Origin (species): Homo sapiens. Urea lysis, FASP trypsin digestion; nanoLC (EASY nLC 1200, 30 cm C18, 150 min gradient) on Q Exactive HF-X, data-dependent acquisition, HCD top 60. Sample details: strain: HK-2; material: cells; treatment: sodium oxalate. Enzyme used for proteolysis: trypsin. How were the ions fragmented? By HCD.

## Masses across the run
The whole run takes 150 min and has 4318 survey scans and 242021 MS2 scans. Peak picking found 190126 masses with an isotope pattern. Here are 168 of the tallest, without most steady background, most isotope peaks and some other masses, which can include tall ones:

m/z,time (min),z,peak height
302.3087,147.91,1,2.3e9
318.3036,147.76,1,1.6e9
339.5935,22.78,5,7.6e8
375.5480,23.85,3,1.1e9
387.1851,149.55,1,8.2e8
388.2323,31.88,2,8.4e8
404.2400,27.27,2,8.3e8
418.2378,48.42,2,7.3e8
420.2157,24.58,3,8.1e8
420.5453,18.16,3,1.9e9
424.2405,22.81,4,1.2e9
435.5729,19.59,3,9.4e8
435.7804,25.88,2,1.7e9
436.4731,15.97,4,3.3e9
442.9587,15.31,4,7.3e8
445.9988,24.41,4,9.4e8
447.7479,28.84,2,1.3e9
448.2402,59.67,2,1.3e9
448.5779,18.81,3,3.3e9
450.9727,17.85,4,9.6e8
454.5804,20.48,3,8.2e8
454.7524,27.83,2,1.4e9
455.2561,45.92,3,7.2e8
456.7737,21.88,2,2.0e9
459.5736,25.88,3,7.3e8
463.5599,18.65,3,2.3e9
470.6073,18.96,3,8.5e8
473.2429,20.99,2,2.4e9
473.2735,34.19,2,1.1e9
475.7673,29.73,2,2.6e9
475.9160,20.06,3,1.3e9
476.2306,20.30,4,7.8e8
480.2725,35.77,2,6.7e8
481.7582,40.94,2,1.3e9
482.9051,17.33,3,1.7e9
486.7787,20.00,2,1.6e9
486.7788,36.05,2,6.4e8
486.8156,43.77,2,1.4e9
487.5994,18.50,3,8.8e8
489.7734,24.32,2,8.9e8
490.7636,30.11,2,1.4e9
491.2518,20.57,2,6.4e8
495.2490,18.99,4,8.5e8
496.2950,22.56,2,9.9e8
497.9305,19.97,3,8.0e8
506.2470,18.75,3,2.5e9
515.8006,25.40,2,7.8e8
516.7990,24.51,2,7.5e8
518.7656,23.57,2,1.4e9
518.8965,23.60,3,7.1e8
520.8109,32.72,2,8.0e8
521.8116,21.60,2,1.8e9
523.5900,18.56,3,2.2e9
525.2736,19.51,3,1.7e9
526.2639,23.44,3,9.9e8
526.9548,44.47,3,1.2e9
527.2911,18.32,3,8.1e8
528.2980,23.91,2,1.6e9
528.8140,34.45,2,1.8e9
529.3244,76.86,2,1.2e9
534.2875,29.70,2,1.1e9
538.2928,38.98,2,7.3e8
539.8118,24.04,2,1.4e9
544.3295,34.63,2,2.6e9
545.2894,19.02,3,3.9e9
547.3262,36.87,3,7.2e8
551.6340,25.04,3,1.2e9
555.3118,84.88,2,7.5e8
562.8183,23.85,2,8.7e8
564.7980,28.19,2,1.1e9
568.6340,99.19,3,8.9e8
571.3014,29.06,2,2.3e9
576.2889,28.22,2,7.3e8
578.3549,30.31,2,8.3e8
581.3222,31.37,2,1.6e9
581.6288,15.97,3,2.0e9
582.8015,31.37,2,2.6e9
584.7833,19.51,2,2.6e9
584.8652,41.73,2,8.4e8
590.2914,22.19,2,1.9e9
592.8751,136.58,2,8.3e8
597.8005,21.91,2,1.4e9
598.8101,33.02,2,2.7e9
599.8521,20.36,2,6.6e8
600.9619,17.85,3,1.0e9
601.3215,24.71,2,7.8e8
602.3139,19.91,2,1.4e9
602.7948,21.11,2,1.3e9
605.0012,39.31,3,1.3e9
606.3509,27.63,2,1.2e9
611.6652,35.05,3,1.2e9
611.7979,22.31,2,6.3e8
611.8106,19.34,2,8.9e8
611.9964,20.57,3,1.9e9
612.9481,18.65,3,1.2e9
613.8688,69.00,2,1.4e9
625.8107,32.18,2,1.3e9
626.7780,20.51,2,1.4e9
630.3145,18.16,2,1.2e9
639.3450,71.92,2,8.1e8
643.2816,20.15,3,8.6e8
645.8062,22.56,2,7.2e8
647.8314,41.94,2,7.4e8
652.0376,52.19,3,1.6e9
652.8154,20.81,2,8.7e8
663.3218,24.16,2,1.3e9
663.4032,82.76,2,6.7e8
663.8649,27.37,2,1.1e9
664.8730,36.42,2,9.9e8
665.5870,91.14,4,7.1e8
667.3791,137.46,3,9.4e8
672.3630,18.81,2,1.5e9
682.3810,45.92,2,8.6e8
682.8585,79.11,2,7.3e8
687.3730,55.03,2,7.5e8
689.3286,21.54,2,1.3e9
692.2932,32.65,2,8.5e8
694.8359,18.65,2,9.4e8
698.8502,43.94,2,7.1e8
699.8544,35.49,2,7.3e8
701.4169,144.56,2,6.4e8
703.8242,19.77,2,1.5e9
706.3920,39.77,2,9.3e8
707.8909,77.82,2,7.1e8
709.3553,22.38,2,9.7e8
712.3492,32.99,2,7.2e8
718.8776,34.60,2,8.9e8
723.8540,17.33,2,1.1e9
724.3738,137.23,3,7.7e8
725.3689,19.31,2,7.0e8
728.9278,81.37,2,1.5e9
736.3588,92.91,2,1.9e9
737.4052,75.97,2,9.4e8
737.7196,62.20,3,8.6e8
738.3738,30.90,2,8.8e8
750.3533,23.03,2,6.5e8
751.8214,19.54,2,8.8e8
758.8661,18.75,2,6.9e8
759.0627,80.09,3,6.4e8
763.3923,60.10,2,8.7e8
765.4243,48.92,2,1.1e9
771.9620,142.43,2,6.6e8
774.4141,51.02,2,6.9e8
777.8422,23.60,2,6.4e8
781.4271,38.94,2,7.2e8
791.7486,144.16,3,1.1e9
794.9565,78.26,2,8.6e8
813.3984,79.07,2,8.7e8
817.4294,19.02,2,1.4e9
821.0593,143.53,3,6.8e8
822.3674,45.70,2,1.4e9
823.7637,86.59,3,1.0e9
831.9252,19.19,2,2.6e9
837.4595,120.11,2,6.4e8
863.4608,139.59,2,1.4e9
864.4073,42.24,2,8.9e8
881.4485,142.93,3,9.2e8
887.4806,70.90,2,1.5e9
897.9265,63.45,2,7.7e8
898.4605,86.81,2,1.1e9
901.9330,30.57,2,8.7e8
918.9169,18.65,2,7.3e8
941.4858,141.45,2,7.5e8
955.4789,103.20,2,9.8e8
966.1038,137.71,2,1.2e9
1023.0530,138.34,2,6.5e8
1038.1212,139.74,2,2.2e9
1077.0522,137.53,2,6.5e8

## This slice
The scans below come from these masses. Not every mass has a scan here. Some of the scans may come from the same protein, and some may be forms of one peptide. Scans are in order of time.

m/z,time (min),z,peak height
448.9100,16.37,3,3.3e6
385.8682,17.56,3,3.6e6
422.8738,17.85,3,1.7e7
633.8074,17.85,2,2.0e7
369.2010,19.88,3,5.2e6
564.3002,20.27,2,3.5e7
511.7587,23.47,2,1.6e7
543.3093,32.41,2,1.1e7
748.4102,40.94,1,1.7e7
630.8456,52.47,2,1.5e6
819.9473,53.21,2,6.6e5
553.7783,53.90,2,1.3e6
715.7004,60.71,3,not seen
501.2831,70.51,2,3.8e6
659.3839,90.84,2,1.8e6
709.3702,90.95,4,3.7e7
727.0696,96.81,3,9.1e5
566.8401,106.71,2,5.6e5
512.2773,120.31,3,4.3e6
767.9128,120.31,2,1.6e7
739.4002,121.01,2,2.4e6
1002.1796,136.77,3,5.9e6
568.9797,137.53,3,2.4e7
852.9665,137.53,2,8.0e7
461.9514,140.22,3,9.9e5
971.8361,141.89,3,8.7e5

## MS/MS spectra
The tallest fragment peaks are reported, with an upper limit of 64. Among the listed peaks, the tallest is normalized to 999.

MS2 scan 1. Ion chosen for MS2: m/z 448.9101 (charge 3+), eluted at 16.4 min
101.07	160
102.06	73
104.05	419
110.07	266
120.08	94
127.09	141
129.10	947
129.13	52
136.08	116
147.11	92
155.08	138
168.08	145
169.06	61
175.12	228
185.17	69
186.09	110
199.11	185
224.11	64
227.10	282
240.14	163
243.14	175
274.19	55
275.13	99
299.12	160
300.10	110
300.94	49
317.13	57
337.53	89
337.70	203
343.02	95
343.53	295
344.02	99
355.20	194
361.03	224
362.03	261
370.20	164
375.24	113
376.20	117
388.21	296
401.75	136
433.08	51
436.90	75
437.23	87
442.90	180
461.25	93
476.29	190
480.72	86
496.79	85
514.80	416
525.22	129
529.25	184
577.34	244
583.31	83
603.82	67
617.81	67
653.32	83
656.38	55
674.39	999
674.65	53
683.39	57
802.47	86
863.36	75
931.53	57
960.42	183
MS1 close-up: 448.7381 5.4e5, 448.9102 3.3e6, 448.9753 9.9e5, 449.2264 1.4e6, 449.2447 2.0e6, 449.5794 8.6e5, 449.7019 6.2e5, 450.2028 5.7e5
Interpretation: QGMPEKPTTTVR
Chance of being right: 99%
From: DNA mismatch repair protein Msh2 (MSH2, P43246)
What each peak is:
101.07,a1
102.06,Imm-E
104.05,Imm-M
168.08,b2-H2O
169.06,b2-NH3
175.12,y1
186.09,b2
199.11,internal PT
227.10,internal PE
274.19,y2
299.12,b3-H2O
300.10,b3-NH3
317.13,b3
337.70,y6²⁺
343.53,y9³⁺
355.20,internal PEK
375.24,y3
401.75,y7²⁺
442.90,p-H2O³⁺
476.29,y4
514.80,y9²⁺
525.22,b5-H2O
577.34,y5
653.32,b6-H2O
656.38,y6-H2O
674.39,y6
802.47,y7
931.53,y8

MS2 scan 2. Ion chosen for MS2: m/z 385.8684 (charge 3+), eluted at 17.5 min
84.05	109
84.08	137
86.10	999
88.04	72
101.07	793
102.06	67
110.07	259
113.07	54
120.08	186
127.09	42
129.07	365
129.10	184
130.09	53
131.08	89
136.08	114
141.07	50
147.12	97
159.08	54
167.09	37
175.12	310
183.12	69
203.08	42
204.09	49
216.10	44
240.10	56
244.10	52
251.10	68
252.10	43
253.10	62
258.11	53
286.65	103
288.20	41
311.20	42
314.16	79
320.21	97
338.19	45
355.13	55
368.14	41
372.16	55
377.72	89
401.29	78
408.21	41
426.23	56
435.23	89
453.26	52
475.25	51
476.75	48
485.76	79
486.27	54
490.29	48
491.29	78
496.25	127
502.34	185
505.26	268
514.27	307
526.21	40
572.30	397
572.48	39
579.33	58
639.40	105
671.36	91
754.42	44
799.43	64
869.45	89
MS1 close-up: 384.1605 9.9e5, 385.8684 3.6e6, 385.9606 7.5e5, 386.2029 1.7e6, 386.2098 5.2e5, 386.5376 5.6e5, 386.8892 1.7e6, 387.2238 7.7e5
Interpretation: GAGTDDHTLIR
Chance of being right: 99%
From: Annexin A5 (ANXA5, P08758)
What each peak is:
86.10,Imm-L/I
88.04,Imm-D
101.07,a2
110.07,Imm-H
129.07,b2
131.08,internal GT-CO
141.07,internal GT-H2O
159.08,internal GT
175.12,y1
288.20,y2
311.20,y5-H2O²⁺
320.21,y5²⁺
377.72,y6²⁺
401.29,y3
426.23,y7-H2O²⁺
435.23,y7²⁺
476.75,y8-H2O²⁺
485.76,y8²⁺
502.34,y4
505.26,y9-H2O²⁺
514.27,y9²⁺
639.40,y5
754.42,y6
869.45,y7

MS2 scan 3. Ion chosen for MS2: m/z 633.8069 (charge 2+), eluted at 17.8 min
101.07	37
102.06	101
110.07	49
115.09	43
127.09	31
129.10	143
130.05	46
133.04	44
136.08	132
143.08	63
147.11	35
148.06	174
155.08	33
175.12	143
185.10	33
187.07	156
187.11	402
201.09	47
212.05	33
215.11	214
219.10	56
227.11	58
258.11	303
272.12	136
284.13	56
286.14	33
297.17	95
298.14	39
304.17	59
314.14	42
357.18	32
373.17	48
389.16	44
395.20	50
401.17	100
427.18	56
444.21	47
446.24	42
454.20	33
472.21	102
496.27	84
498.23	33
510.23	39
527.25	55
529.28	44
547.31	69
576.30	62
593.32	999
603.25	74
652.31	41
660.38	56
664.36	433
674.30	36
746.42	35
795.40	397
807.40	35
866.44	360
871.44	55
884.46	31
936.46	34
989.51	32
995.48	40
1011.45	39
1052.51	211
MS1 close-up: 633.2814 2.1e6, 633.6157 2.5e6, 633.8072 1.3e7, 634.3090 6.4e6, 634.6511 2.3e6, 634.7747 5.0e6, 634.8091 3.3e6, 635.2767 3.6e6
Interpretation: DVGEAMAPPSHR
Chance of being right: 99%
From: Proline-, glutamic acid- and leucine-rich protein 1 (PELP1, Q8IZL8)
What each peak is:
102.06,Imm-E
110.07,Imm-H
175.12,y1
185.10,internal PS
187.07,internal GE
187.11,a2
201.09,internal EA
215.11,b2
258.11,internal GEA
272.12,b3
286.14,internal VGE
357.18,internal VGEA
401.17,b4
454.20,b5-H2O
472.21,b5
496.27,y4
593.32,y5
603.25,b6
664.36,y6
674.30,b7
795.40,y7
866.44,y8
995.48,y9
1052.51,y10

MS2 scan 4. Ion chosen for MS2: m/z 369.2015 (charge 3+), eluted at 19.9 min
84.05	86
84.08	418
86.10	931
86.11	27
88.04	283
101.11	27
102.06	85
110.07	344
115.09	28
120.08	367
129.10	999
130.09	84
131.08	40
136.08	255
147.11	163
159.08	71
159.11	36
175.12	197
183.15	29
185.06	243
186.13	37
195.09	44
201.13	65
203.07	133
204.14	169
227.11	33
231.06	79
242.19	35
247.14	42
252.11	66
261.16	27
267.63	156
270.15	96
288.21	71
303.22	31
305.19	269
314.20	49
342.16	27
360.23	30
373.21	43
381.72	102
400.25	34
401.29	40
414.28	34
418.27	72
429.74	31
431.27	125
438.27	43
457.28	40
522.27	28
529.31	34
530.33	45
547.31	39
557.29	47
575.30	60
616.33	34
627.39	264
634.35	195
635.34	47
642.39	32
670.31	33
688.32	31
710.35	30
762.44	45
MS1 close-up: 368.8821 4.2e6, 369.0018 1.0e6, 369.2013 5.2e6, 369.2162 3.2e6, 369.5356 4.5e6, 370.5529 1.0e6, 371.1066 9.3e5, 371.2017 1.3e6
Interpretation: DDLKSELTGK
Chance of being right: 99%
From: Annexin A5 (ANXA5, P08758)
What each peak is:
84.05,Imm-E-H2O
84.08,Imm-K-NH3
86.10,Imm-L/I
88.04,a1
101.11,Imm-K
102.06,Imm-E
129.10,y1-H2O
130.09,y1-NH3
147.11,y1
186.13,y2-H2O
201.13,y4-NH3²⁺
203.07,a2
204.14,y2
231.06,b2
305.19,y3
373.21,y7-NH3²⁺
381.72,y7²⁺
418.27,y4
438.27,y8²⁺
529.31,y5-H2O
547.31,y5
616.33,y6-H2O
634.35,y6
670.31,b6-H2O
688.32,b6
762.44,y7

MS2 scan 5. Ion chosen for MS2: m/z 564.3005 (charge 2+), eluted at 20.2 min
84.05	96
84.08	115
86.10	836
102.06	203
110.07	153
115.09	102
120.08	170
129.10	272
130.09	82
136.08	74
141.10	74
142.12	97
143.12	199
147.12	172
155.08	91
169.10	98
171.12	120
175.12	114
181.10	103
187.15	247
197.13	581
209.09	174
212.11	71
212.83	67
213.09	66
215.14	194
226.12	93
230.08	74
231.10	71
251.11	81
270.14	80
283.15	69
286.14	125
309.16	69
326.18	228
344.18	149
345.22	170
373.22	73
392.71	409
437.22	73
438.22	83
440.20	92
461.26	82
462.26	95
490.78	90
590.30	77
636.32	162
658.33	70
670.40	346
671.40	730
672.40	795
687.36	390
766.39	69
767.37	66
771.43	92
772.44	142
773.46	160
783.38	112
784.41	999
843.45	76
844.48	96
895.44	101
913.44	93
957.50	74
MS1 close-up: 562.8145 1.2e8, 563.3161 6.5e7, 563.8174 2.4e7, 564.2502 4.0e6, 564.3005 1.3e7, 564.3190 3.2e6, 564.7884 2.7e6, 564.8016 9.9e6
Interpretation: LTEPPMNPTK
Chance of being right: 99%
From: Actin-related protein 2 (ACTR2, P61160)
What each peak is:
84.05,Imm-E-H2O
84.08,Imm-K-NH3
86.10,Imm-L/I
102.06,Imm-E
129.10,y1-H2O
130.09,y1-NH3
147.12,y1
187.15,a2
197.13,b2-H2O
212.11,internal NP
213.09,internal TE-H2O
215.14,b2
231.10,internal TE
326.18,b3-H2O
344.18,b3
345.22,y3
392.71,y7²⁺
440.20,internal PPMN
590.30,y5
687.36,y6
783.38,b7
784.41,y7
895.44,y8-H2O

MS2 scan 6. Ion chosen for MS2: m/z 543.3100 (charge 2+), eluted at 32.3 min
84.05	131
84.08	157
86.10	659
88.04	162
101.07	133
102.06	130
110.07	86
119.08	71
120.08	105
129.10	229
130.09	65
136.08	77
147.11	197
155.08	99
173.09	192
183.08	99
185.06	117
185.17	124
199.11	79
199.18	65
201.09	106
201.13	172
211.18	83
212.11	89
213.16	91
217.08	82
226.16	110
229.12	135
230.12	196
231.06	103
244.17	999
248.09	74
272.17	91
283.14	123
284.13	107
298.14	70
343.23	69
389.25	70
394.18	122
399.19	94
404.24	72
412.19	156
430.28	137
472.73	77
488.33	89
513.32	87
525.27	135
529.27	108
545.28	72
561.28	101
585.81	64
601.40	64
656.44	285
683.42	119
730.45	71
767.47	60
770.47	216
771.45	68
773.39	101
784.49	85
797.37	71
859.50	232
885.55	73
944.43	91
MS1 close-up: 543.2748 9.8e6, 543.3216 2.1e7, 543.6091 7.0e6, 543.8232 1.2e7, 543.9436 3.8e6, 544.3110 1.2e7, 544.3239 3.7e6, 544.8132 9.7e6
Interpretation: ESVSGLLQPR
Chance of being right: 75%
Alternative assignments: none of these (25%)
From: Proline-, glutamic acid- and leucine-rich protein 1 (PELP1, Q8IZL8), if the peptide is right
What each peak is:
84.05,Imm-E-H2O
86.10,Imm-L/I
101.07,Imm-Q
102.06,a1
217.08,b2
272.17,y2
298.14,b3-H2O
513.32,y4
683.42,y6
770.47,y7

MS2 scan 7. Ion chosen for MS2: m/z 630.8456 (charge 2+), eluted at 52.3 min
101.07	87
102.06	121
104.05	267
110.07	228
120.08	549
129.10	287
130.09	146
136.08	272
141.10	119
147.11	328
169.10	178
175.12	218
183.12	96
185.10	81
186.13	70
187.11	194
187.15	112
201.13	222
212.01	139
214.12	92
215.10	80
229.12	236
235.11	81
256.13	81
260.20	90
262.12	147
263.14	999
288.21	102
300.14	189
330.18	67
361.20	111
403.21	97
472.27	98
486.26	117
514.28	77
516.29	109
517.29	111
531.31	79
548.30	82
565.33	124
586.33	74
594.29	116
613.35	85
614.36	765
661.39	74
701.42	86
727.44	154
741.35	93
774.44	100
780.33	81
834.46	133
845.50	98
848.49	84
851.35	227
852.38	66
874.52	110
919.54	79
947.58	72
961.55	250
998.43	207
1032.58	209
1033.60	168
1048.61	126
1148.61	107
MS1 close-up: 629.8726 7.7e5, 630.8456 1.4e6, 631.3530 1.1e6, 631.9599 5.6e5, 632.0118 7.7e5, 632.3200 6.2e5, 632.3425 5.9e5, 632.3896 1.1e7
Interpretation: MPASFLPPSSVK
Chance of being right: 99%
From: Squalene monooxygenase (SQLE, Q14534)
What each peak is:
104.05,Imm-M
120.08,Imm-F
129.10,y1-H2O
130.09,y1-NH3
147.11,y1
256.13,internal PAS
300.14,b3
472.27,y9-H2O²⁺
565.33,y11²⁺
614.36,y6
727.44,y7
874.52,y8
961.55,y9
1032.58,y10

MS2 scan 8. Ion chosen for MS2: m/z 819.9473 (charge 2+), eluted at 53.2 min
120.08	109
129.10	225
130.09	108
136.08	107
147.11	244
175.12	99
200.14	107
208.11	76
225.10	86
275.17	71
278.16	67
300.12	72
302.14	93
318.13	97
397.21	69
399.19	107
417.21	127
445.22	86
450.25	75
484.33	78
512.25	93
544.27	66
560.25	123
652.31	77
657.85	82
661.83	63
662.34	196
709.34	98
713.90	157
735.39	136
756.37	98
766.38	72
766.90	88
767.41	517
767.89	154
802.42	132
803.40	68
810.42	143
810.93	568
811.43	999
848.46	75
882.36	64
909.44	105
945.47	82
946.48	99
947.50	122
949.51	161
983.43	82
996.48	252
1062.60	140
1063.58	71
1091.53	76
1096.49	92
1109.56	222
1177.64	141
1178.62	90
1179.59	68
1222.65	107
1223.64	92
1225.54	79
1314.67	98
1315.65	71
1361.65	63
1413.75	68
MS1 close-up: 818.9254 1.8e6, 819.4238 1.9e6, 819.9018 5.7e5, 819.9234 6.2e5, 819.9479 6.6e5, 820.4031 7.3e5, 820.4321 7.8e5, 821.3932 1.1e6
Interpretation: QPVHDLTIGVEFGAR
Chance of being right: 99%
From: Ras-related protein Rab-2A (RAB2A, P61019) (or a close relative)
What each peak is:
120.08,Imm-F
175.12,y1
208.11,b2-H2O
445.22,b4-NH3
450.25,y4
560.25,b5-NH3
657.85,y12²⁺
735.39,y7
810.93,p-H2O²⁺
811.43,p-NH3²⁺
848.46,y8
949.51,y9
1062.60,y10
1177.64,y11
1314.67,y12
1413.75,y13

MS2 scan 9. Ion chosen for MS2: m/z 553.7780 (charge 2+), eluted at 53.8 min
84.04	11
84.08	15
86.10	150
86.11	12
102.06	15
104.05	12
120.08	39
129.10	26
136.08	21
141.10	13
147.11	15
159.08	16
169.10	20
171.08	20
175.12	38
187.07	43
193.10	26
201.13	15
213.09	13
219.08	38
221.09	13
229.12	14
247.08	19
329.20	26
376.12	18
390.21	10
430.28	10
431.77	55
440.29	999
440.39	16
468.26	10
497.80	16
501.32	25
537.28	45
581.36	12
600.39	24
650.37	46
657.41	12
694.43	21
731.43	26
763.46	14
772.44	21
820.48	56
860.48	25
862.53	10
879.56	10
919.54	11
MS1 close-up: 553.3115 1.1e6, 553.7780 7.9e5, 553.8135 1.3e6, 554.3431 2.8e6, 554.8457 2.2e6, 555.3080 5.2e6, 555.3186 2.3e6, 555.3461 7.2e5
Interpretation: DMEMVINVR
Chance of being right: 80%
Alternative assignments: none of these (20%)
From: Protein O-glucosyltransferase 1 (POGLUT1, Q8NBL1), if the peptide is right
What each peak is:
86.10,Imm-L/I
102.06,Imm-E
104.05,Imm-M
175.12,y1
219.08,a2
247.08,b2
376.12,b3
501.32,y4
600.39,y5
731.43,y6
860.48,y7

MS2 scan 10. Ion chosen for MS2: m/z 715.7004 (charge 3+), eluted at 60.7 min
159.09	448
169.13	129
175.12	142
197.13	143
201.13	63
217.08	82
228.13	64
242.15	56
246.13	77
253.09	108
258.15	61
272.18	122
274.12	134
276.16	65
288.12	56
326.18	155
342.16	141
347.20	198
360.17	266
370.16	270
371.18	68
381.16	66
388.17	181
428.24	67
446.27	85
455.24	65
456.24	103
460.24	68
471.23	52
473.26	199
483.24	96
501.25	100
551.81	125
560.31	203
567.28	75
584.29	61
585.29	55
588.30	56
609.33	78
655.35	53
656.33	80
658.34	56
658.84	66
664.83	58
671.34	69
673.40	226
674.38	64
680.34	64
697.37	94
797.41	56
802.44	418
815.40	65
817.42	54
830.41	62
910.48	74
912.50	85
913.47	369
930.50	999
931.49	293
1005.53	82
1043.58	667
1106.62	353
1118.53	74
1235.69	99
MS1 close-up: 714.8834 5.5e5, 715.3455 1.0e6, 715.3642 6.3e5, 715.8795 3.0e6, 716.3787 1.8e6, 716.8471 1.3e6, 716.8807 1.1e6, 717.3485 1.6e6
Interpretation: SEVQIPYPLSENNQVQSGR
Chance of being right: 60%
Alternative assignments: none of these (40%)
From: Squalene monooxygenase (SQLE, Q14534), if the peptide is right
What each peak is:
175.12,y1
217.08,b2
656.33,y12-NH3²⁺
664.83,y12²⁺
817.42,b7
1118.53,y10
Probable second peptide in the scan: GGSWIQEINVAEK/2 at m/z 715.88, with y2 276.16, y3 347.20, b4 388.17, y4 446.27, b5 501.25, y5 560.31, y6 673.40, y7 802.44, y8 930.50, y9 1043.58

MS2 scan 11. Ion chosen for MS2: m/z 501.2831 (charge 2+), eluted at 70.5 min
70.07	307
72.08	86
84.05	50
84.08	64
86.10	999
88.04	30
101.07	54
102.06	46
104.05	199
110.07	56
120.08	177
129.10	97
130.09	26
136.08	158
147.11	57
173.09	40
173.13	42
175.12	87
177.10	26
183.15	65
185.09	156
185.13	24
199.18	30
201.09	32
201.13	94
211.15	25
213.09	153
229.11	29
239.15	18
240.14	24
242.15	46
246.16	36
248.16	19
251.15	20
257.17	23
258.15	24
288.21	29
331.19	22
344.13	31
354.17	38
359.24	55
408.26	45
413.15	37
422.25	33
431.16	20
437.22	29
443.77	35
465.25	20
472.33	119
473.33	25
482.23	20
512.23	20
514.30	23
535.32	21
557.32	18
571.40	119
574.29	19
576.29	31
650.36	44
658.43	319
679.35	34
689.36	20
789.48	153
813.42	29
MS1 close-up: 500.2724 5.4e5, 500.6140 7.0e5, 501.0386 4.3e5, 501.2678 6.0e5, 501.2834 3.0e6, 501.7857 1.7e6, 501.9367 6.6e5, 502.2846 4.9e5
Interpretation: DPMSVLLAR
Chance of being right: 99%
From: Lysosomal Pro-X carboxypeptidase (PRCP, P42785)
What each peak is:
70.07,Imm-P
72.08,Imm-V
86.10,Imm-L/I
88.04,a1
104.05,Imm-M
175.12,y1
185.09,a2
185.13,internal LA
213.09,b2
229.11,internal PM
246.16,y2
344.13,b3
359.24,y3
413.15,b4-H2O
431.16,b4
443.77,y8²⁺
472.33,y4
571.40,y5
658.43,y6
789.48,y7

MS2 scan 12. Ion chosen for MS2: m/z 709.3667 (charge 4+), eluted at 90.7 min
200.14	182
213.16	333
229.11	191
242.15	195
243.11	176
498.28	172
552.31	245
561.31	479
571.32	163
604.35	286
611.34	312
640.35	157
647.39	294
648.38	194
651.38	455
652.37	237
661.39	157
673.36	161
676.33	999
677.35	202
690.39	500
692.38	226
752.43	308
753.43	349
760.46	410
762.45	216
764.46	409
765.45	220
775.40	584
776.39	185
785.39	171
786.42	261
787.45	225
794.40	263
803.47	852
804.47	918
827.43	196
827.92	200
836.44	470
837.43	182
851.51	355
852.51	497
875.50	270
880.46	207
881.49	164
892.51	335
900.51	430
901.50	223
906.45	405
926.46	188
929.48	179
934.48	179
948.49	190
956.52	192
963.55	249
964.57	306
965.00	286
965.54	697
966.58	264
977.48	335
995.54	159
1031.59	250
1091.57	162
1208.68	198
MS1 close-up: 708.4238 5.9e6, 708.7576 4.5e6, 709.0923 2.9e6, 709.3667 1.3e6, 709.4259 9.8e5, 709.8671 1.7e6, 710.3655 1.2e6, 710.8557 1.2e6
Interpretation: PMLGVIHKPFSEYTAWAMVDGGSNVK
Chance of being right: 90%
From: Golgi-resident adenosine 3',5'-bisphosphate 3'-phosphatase (BPNT2, Q9NX62)
What each peak is:
498.28,b5
552.31,b10-NH3²⁺
561.31,y6
604.35,b11²⁺
676.33,y7
775.40,y8
827.43,b15-H2O²⁺
827.92,b15-NH3²⁺
836.44,b15²⁺
906.45,y9
929.48,b16²⁺
965.00,b17²⁺
977.48,y10

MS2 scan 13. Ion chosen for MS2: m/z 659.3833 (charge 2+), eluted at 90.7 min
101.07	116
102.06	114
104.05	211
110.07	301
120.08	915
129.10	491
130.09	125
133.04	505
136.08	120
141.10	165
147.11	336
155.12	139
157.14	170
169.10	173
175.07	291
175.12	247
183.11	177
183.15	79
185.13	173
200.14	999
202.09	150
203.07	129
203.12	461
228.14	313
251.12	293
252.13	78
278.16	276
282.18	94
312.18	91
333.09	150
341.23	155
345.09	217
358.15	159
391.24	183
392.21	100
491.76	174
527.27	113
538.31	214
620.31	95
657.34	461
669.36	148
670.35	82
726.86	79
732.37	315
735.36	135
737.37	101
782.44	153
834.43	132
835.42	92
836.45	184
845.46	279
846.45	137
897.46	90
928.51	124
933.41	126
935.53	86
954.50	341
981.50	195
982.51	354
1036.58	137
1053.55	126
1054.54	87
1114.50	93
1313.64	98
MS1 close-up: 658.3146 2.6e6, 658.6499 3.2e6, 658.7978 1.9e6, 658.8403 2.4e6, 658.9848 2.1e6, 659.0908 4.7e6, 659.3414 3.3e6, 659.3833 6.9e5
Interpretation: APLTVVADGLFSK
Chance of being right: 80%
Alternative assignments: none of these (20%)
From: Squalene monooxygenase (SQLE, Q14534), if the peptide is right
What each peak is:
120.08,Imm-F
129.10,y1-H2O
130.09,y1-NH3
141.10,a2
147.11,y1
169.10,b2
282.18,b3
836.45,y8
935.53,y9
1036.58,y10

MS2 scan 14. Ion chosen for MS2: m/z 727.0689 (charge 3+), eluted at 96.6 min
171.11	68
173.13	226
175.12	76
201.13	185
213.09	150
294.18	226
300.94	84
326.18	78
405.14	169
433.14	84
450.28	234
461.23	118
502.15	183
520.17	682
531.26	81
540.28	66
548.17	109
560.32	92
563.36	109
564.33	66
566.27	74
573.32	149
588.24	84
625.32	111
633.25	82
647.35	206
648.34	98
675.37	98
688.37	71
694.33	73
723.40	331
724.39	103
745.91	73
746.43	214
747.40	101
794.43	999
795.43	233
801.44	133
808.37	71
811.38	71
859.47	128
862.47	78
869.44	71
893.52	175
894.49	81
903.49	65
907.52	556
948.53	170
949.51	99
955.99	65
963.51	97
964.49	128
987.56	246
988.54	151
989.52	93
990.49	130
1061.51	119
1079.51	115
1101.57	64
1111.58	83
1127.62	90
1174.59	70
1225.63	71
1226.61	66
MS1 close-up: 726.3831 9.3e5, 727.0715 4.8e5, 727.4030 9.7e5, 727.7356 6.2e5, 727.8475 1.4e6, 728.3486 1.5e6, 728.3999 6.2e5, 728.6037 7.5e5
Interpretation: HGSVGGAQNLSALGALVSLSNAR
Chance of being right: 99%
From: Proline-, glutamic acid- and leucine-rich protein 1 (PELP1, Q8IZL8)
What each peak is:
175.12,y1
461.23,b10²⁺
531.26,b12-H2O²⁺
560.32,y5
566.27,b7
625.32,b14²⁺
647.35,y6
694.33,b8
746.43,y7
808.37,b9
862.47,y18-H2O²⁺
949.51,y20²⁺
987.56,y10
990.49,b11-H2O
1061.51,b12-H2O
1079.51,b12
1174.59,b13-H2O

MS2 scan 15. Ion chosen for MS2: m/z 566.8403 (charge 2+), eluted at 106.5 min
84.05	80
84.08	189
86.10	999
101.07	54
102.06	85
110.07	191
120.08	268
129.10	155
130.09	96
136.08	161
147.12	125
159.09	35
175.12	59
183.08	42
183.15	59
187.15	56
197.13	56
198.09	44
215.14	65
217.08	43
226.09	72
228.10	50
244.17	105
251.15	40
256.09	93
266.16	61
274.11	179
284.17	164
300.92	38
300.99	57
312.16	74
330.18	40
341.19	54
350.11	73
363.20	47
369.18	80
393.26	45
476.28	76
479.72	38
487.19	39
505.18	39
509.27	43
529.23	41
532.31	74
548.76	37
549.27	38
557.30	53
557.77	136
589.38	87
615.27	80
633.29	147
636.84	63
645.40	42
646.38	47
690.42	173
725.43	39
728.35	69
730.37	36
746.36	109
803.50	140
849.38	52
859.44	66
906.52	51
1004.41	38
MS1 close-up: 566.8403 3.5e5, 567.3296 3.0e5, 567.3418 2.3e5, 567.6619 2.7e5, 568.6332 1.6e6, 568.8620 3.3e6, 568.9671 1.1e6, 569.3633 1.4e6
Interpretation: ESILTLLTSR
Chance of being right: 95%
From: Annexin A5 (ANXA5, P08758)
What each peak is:
84.05,Imm-E-H2O
86.10,Imm-L/I
102.06,a1
175.12,y1
217.08,b2
312.16,b3-H2O
330.18,b3
363.20,y3
393.26,y7-H2O²⁺
476.28,y4
589.38,y5
690.42,y6
803.50,y7

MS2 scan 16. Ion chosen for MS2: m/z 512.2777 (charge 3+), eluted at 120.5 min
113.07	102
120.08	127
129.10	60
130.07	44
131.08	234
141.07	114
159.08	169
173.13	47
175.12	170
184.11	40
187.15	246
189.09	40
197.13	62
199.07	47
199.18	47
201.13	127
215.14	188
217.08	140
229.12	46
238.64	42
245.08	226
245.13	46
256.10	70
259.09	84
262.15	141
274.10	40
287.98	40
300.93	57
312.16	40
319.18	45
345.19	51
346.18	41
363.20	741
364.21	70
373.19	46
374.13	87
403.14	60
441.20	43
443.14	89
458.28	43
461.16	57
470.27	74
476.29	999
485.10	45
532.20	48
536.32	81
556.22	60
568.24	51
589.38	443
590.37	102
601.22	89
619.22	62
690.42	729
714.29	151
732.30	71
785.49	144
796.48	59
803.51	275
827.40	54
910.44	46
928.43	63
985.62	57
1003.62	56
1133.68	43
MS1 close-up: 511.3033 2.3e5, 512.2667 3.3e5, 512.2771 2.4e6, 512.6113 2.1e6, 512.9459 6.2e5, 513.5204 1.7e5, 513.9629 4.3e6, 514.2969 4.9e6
Relative to scan 15, the neutral mass is about 402.15 Da heavier. Recurring here: scan 15's y1, y3, y4, y5, y6 and y7. Shifted by that mass: that scan's b2 to 619.22 (b6 here), b3 to 732.30 (b7 here).
Interpretation: GTDEESILTLLTSR
Chance of being right: 99%
From: Annexin A5 (ANXA5, P08758)
What each peak is:
131.08,a2
141.07,b2-H2O
159.08,b2
175.12,y1
187.15,internal LT-CO
189.09,internal TS
197.13,internal LT-H2O
199.07,internal TD-H2O
201.13,internal SI
215.14,internal LT
217.08,internal TD
238.64,y4²⁺
245.08,internal DE
245.13,y2-NH3
256.10,b3-H2O
259.09,internal EE
262.15,y2
274.10,b3
345.19,y3-H2O
346.18,y3-NH3
363.20,y3
403.14,b4
458.28,y4-H2O
461.16,internal DEES
476.29,y4
532.20,b5
589.38,y5
601.22,b6-H2O
619.22,b6
690.42,y6
714.29,b7-H2O
732.30,b7
785.49,y7-H2O
803.51,y7
827.40,b8-H2O
928.43,b9-H2O
985.62,y9-H2O
1003.62,y9

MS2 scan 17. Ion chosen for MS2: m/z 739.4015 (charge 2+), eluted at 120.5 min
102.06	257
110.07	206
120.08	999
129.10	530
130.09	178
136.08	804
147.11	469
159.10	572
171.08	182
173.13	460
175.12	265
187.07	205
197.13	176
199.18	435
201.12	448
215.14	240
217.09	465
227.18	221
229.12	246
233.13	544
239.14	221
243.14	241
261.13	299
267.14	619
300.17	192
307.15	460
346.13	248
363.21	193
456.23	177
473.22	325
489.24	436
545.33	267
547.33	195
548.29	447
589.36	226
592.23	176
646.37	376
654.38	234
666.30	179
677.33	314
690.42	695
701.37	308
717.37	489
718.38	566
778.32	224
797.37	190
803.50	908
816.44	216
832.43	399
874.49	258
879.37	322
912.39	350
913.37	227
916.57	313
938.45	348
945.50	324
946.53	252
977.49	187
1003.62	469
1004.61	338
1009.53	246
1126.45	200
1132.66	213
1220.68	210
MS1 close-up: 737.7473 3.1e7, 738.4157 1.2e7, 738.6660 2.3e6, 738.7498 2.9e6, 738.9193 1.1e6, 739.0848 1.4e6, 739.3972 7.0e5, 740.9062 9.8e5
Against scan 16, this peptide measures about 57.02 Da lighter. Shared peaks include scan 16's y1, y3, y5, y6, y7 and y9. Shifted by that mass: scan 16's b3 to 217.09 (b2 here), b4 to 346.13 (b3 here).
Interpretation: TDEESILTLLTSR
Chance of being right: 99%
From: Annexin A5 (ANXA5, P08758)
What each peak is:
102.06,Imm-E
175.12,y1
217.09,b2
346.13,b3
363.21,y3
589.36,y5
690.42,y6
803.50,y7
916.57,y8
1003.62,y9
1132.66,y10

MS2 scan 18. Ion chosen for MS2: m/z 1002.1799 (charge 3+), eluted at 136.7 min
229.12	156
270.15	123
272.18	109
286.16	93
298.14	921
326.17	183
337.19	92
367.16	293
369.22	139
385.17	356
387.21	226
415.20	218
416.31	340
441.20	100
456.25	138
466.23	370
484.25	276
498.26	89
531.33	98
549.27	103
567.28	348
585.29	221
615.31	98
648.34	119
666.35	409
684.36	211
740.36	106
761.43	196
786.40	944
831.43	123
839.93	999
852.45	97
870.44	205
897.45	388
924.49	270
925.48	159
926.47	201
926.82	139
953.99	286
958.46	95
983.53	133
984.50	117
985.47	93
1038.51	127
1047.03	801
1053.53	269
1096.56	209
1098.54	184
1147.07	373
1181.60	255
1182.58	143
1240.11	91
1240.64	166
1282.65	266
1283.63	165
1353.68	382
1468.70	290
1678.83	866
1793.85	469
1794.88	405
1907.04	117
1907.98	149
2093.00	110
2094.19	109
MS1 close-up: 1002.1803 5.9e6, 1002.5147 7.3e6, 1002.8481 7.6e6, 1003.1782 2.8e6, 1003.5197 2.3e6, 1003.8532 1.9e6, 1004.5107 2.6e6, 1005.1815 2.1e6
Interpretation: EVPAESVTVWIDPLDATQEYTEDLRK
Chance of being right: 99%
From: Golgi-resident adenosine 3',5'-bisphosphate 3'-phosphatase (BPNT2, Q9NX62)
What each peak is:
229.12,b2
286.16,internal VW
298.14,internal PAE
326.17,b3
385.17,internal PAES
415.20,internal WID
416.31,y3
441.20,internal DPLD
484.25,internal PAESV
498.26,internal PLDAT
531.33,y4
585.29,internal PAESVT
761.43,y6
831.43,y14-NH3²⁺
839.93,y14²⁺
897.45,y15²⁺
924.49,y7
953.99,y16²⁺
1038.51,y17-NH3²⁺
1047.03,y17²⁺
1053.53,y8
1096.56,y18²⁺
1098.54,b10
1147.07,y19²⁺
1181.60,y9
1240.11,y21²⁺
1282.65,y10
1353.68,y11
1468.70,y12
1678.83,y14
1793.85,y15
2093.00,y17

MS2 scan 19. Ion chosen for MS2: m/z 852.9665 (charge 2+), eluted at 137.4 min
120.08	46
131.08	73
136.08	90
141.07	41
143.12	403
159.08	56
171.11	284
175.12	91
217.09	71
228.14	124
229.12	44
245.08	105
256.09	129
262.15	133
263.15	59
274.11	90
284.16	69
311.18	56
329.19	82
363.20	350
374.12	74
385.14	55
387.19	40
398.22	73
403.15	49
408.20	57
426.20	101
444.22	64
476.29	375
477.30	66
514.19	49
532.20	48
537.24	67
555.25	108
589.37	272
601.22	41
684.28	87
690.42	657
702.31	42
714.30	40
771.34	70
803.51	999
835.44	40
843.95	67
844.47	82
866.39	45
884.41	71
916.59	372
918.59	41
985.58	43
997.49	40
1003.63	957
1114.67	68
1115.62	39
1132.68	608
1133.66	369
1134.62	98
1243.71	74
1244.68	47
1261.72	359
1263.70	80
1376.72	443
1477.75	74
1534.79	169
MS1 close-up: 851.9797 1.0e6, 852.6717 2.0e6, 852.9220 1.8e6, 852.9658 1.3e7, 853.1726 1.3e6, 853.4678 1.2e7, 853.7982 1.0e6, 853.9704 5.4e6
Against scan 16, this peptide measures about 170.11 Da heavier. The peaks in common include that scan's y1, y2, y3, y4, y5, y6, y7 and y9. Moved by the same mass: scan 16's b2 to 329.19 (b4 here), b3 to 444.22 (b5 here), b5 to 702.31 (b7 here).
Interpretation: GLGTDEESILTLLTSR
Chance of being right: 99%
From: Annexin A5 (ANXA5, P08758)
What each peak is:
131.08,internal GT-CO
141.07,internal GT-H2O
143.12,a2
159.08,internal GT
171.11,b2
175.12,y1
217.09,internal TD
228.14,b3
245.08,internal DE
256.09,internal GTD-H2O
262.15,y2
274.11,internal GTD
311.18,b4-H2O
329.19,b4
363.20,y3
374.12,internal DEE
387.19,internal LGTD
403.15,internal GTDE
426.20,b5-H2O
444.22,b5
476.29,y4
555.25,b6-H2O
589.37,y5
684.28,b7-H2O
690.42,y6
702.31,b7
803.51,y7
843.95,p-H2O²⁺
884.41,b9-H2O
916.59,y8
997.49,b10-H2O
1003.63,y9
1114.67,y10-H2O
1132.68,y10
1243.71,y11-H2O
1244.68,y11-NH3
1261.72,y11

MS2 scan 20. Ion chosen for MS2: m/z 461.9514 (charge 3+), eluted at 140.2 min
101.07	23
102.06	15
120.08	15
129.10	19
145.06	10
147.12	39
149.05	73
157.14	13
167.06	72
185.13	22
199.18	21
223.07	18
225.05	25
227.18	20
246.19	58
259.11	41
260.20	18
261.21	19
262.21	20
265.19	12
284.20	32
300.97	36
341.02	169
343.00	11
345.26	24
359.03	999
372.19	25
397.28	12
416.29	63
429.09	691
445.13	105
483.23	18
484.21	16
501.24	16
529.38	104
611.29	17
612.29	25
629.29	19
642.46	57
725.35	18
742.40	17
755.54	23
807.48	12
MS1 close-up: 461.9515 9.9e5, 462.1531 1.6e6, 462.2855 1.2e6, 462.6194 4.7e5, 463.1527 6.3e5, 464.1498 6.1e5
Interpretation: SGNLEQLLLAVVK
Chance of being right: 99%
From: Annexin A5 (ANXA5, P08758)
What each peak is:
101.07,Imm-Q
102.06,Imm-E
129.10,y1-H2O
145.06,b2
147.12,y1
246.19,y2
259.11,b3
265.19,y5²⁺
345.26,y3
372.19,b4
416.29,y4
483.23,b5-H2O
484.21,b5-NH3
501.24,b5
529.38,y5
611.29,b6-H2O
629.29,b6
642.46,y6
725.35,b7-NH3
755.54,y7

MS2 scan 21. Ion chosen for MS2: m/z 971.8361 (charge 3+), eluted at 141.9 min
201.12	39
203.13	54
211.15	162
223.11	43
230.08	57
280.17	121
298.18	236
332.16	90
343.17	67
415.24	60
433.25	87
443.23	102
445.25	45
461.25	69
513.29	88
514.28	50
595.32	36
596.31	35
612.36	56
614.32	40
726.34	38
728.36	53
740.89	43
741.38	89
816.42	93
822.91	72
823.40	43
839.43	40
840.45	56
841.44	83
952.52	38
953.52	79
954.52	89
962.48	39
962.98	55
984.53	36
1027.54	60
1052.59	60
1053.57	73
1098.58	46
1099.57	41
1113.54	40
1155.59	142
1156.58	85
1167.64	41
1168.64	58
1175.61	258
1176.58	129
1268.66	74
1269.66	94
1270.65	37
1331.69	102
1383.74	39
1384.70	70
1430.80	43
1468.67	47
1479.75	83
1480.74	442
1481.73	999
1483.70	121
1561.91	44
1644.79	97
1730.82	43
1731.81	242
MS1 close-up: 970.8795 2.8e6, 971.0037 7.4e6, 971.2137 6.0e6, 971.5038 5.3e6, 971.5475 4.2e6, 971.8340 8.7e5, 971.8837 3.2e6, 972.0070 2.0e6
Interpretation: no reliable match

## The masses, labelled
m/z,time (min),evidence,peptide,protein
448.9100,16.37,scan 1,QGMPEKPTTTVR,MSH2
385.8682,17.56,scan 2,GAGTDDHTLIR,ANXA5
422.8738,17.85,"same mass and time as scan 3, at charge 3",DVGEAMAPPSHR,PELP1
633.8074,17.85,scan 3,DVGEAMAPPSHR,PELP1
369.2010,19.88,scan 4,DDLKSELTGK,ANXA5
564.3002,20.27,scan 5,LTEPPMNPTK,ACTR2
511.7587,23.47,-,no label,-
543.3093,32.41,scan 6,ESVSGLLQPR (uncertain),"PELP1, if the peptide is right"
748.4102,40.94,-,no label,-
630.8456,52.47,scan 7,MPASFLPPSSVK,SQLE
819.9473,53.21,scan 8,QPVHDLTIGVEFGAR,RAB2A (or a close relative)
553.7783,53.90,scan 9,DMEMVINVR (uncertain),"POGLUT1, if the peptide is right"
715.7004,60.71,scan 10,SEVQIPYPLSENNQVQSGR (uncertain),"SQLE, if the peptide is right"
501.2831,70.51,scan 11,DPMSVLLAR,PRCP
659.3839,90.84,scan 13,APLTVVADGLFSK (uncertain),"SQLE, if the peptide is right"
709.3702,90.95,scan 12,PMLGVIHKPFSEYTAWAMVDGGSNVK,BPNT2
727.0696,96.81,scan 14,HGSVGGAQNLSALGALVSLSNAR,PELP1
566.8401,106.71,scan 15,ESILTLLTSR,ANXA5
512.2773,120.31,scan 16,GTDEESILTLLTSR,ANXA5
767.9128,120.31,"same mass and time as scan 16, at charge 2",GTDEESILTLLTSR,ANXA5
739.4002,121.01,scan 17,TDEESILTLLTSR,ANXA5
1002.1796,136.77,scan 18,EVPAESVTVWIDPLDATQEYTEDLRK,BPNT2
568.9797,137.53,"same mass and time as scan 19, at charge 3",GLGTDEESILTLLTSR,ANXA5
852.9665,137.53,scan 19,GLGTDEESILTLLTSR,ANXA5
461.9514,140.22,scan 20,SGNLEQLLLAVVK,ANXA5
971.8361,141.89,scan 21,no label,-

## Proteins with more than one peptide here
- Scans 2, 4, 15, 16, 17, 19 and 20: 7 peptides of Annexin A5 (ANXA5, P08758). These scans cover residues 30-45, 67-76, 230-242 and 261-271 of its 320 residues.
- Scans 3 and 14: 2 peptides of Proline-, glutamic acid- and leucine-rich protein 1 (PELP1, Q8IZL8). These scans cover residues 76-98 and 500-511 of its 1130 residues. Scan 6 may belong here too.
- Scans 12 and 18: 2 peptides of Golgi-resident adenosine 3',5'-bisphosphate 3'-phosphatase (BPNT2, Q9NX62). These scans cover residues 163-188 and 202-227 of its 359 residues.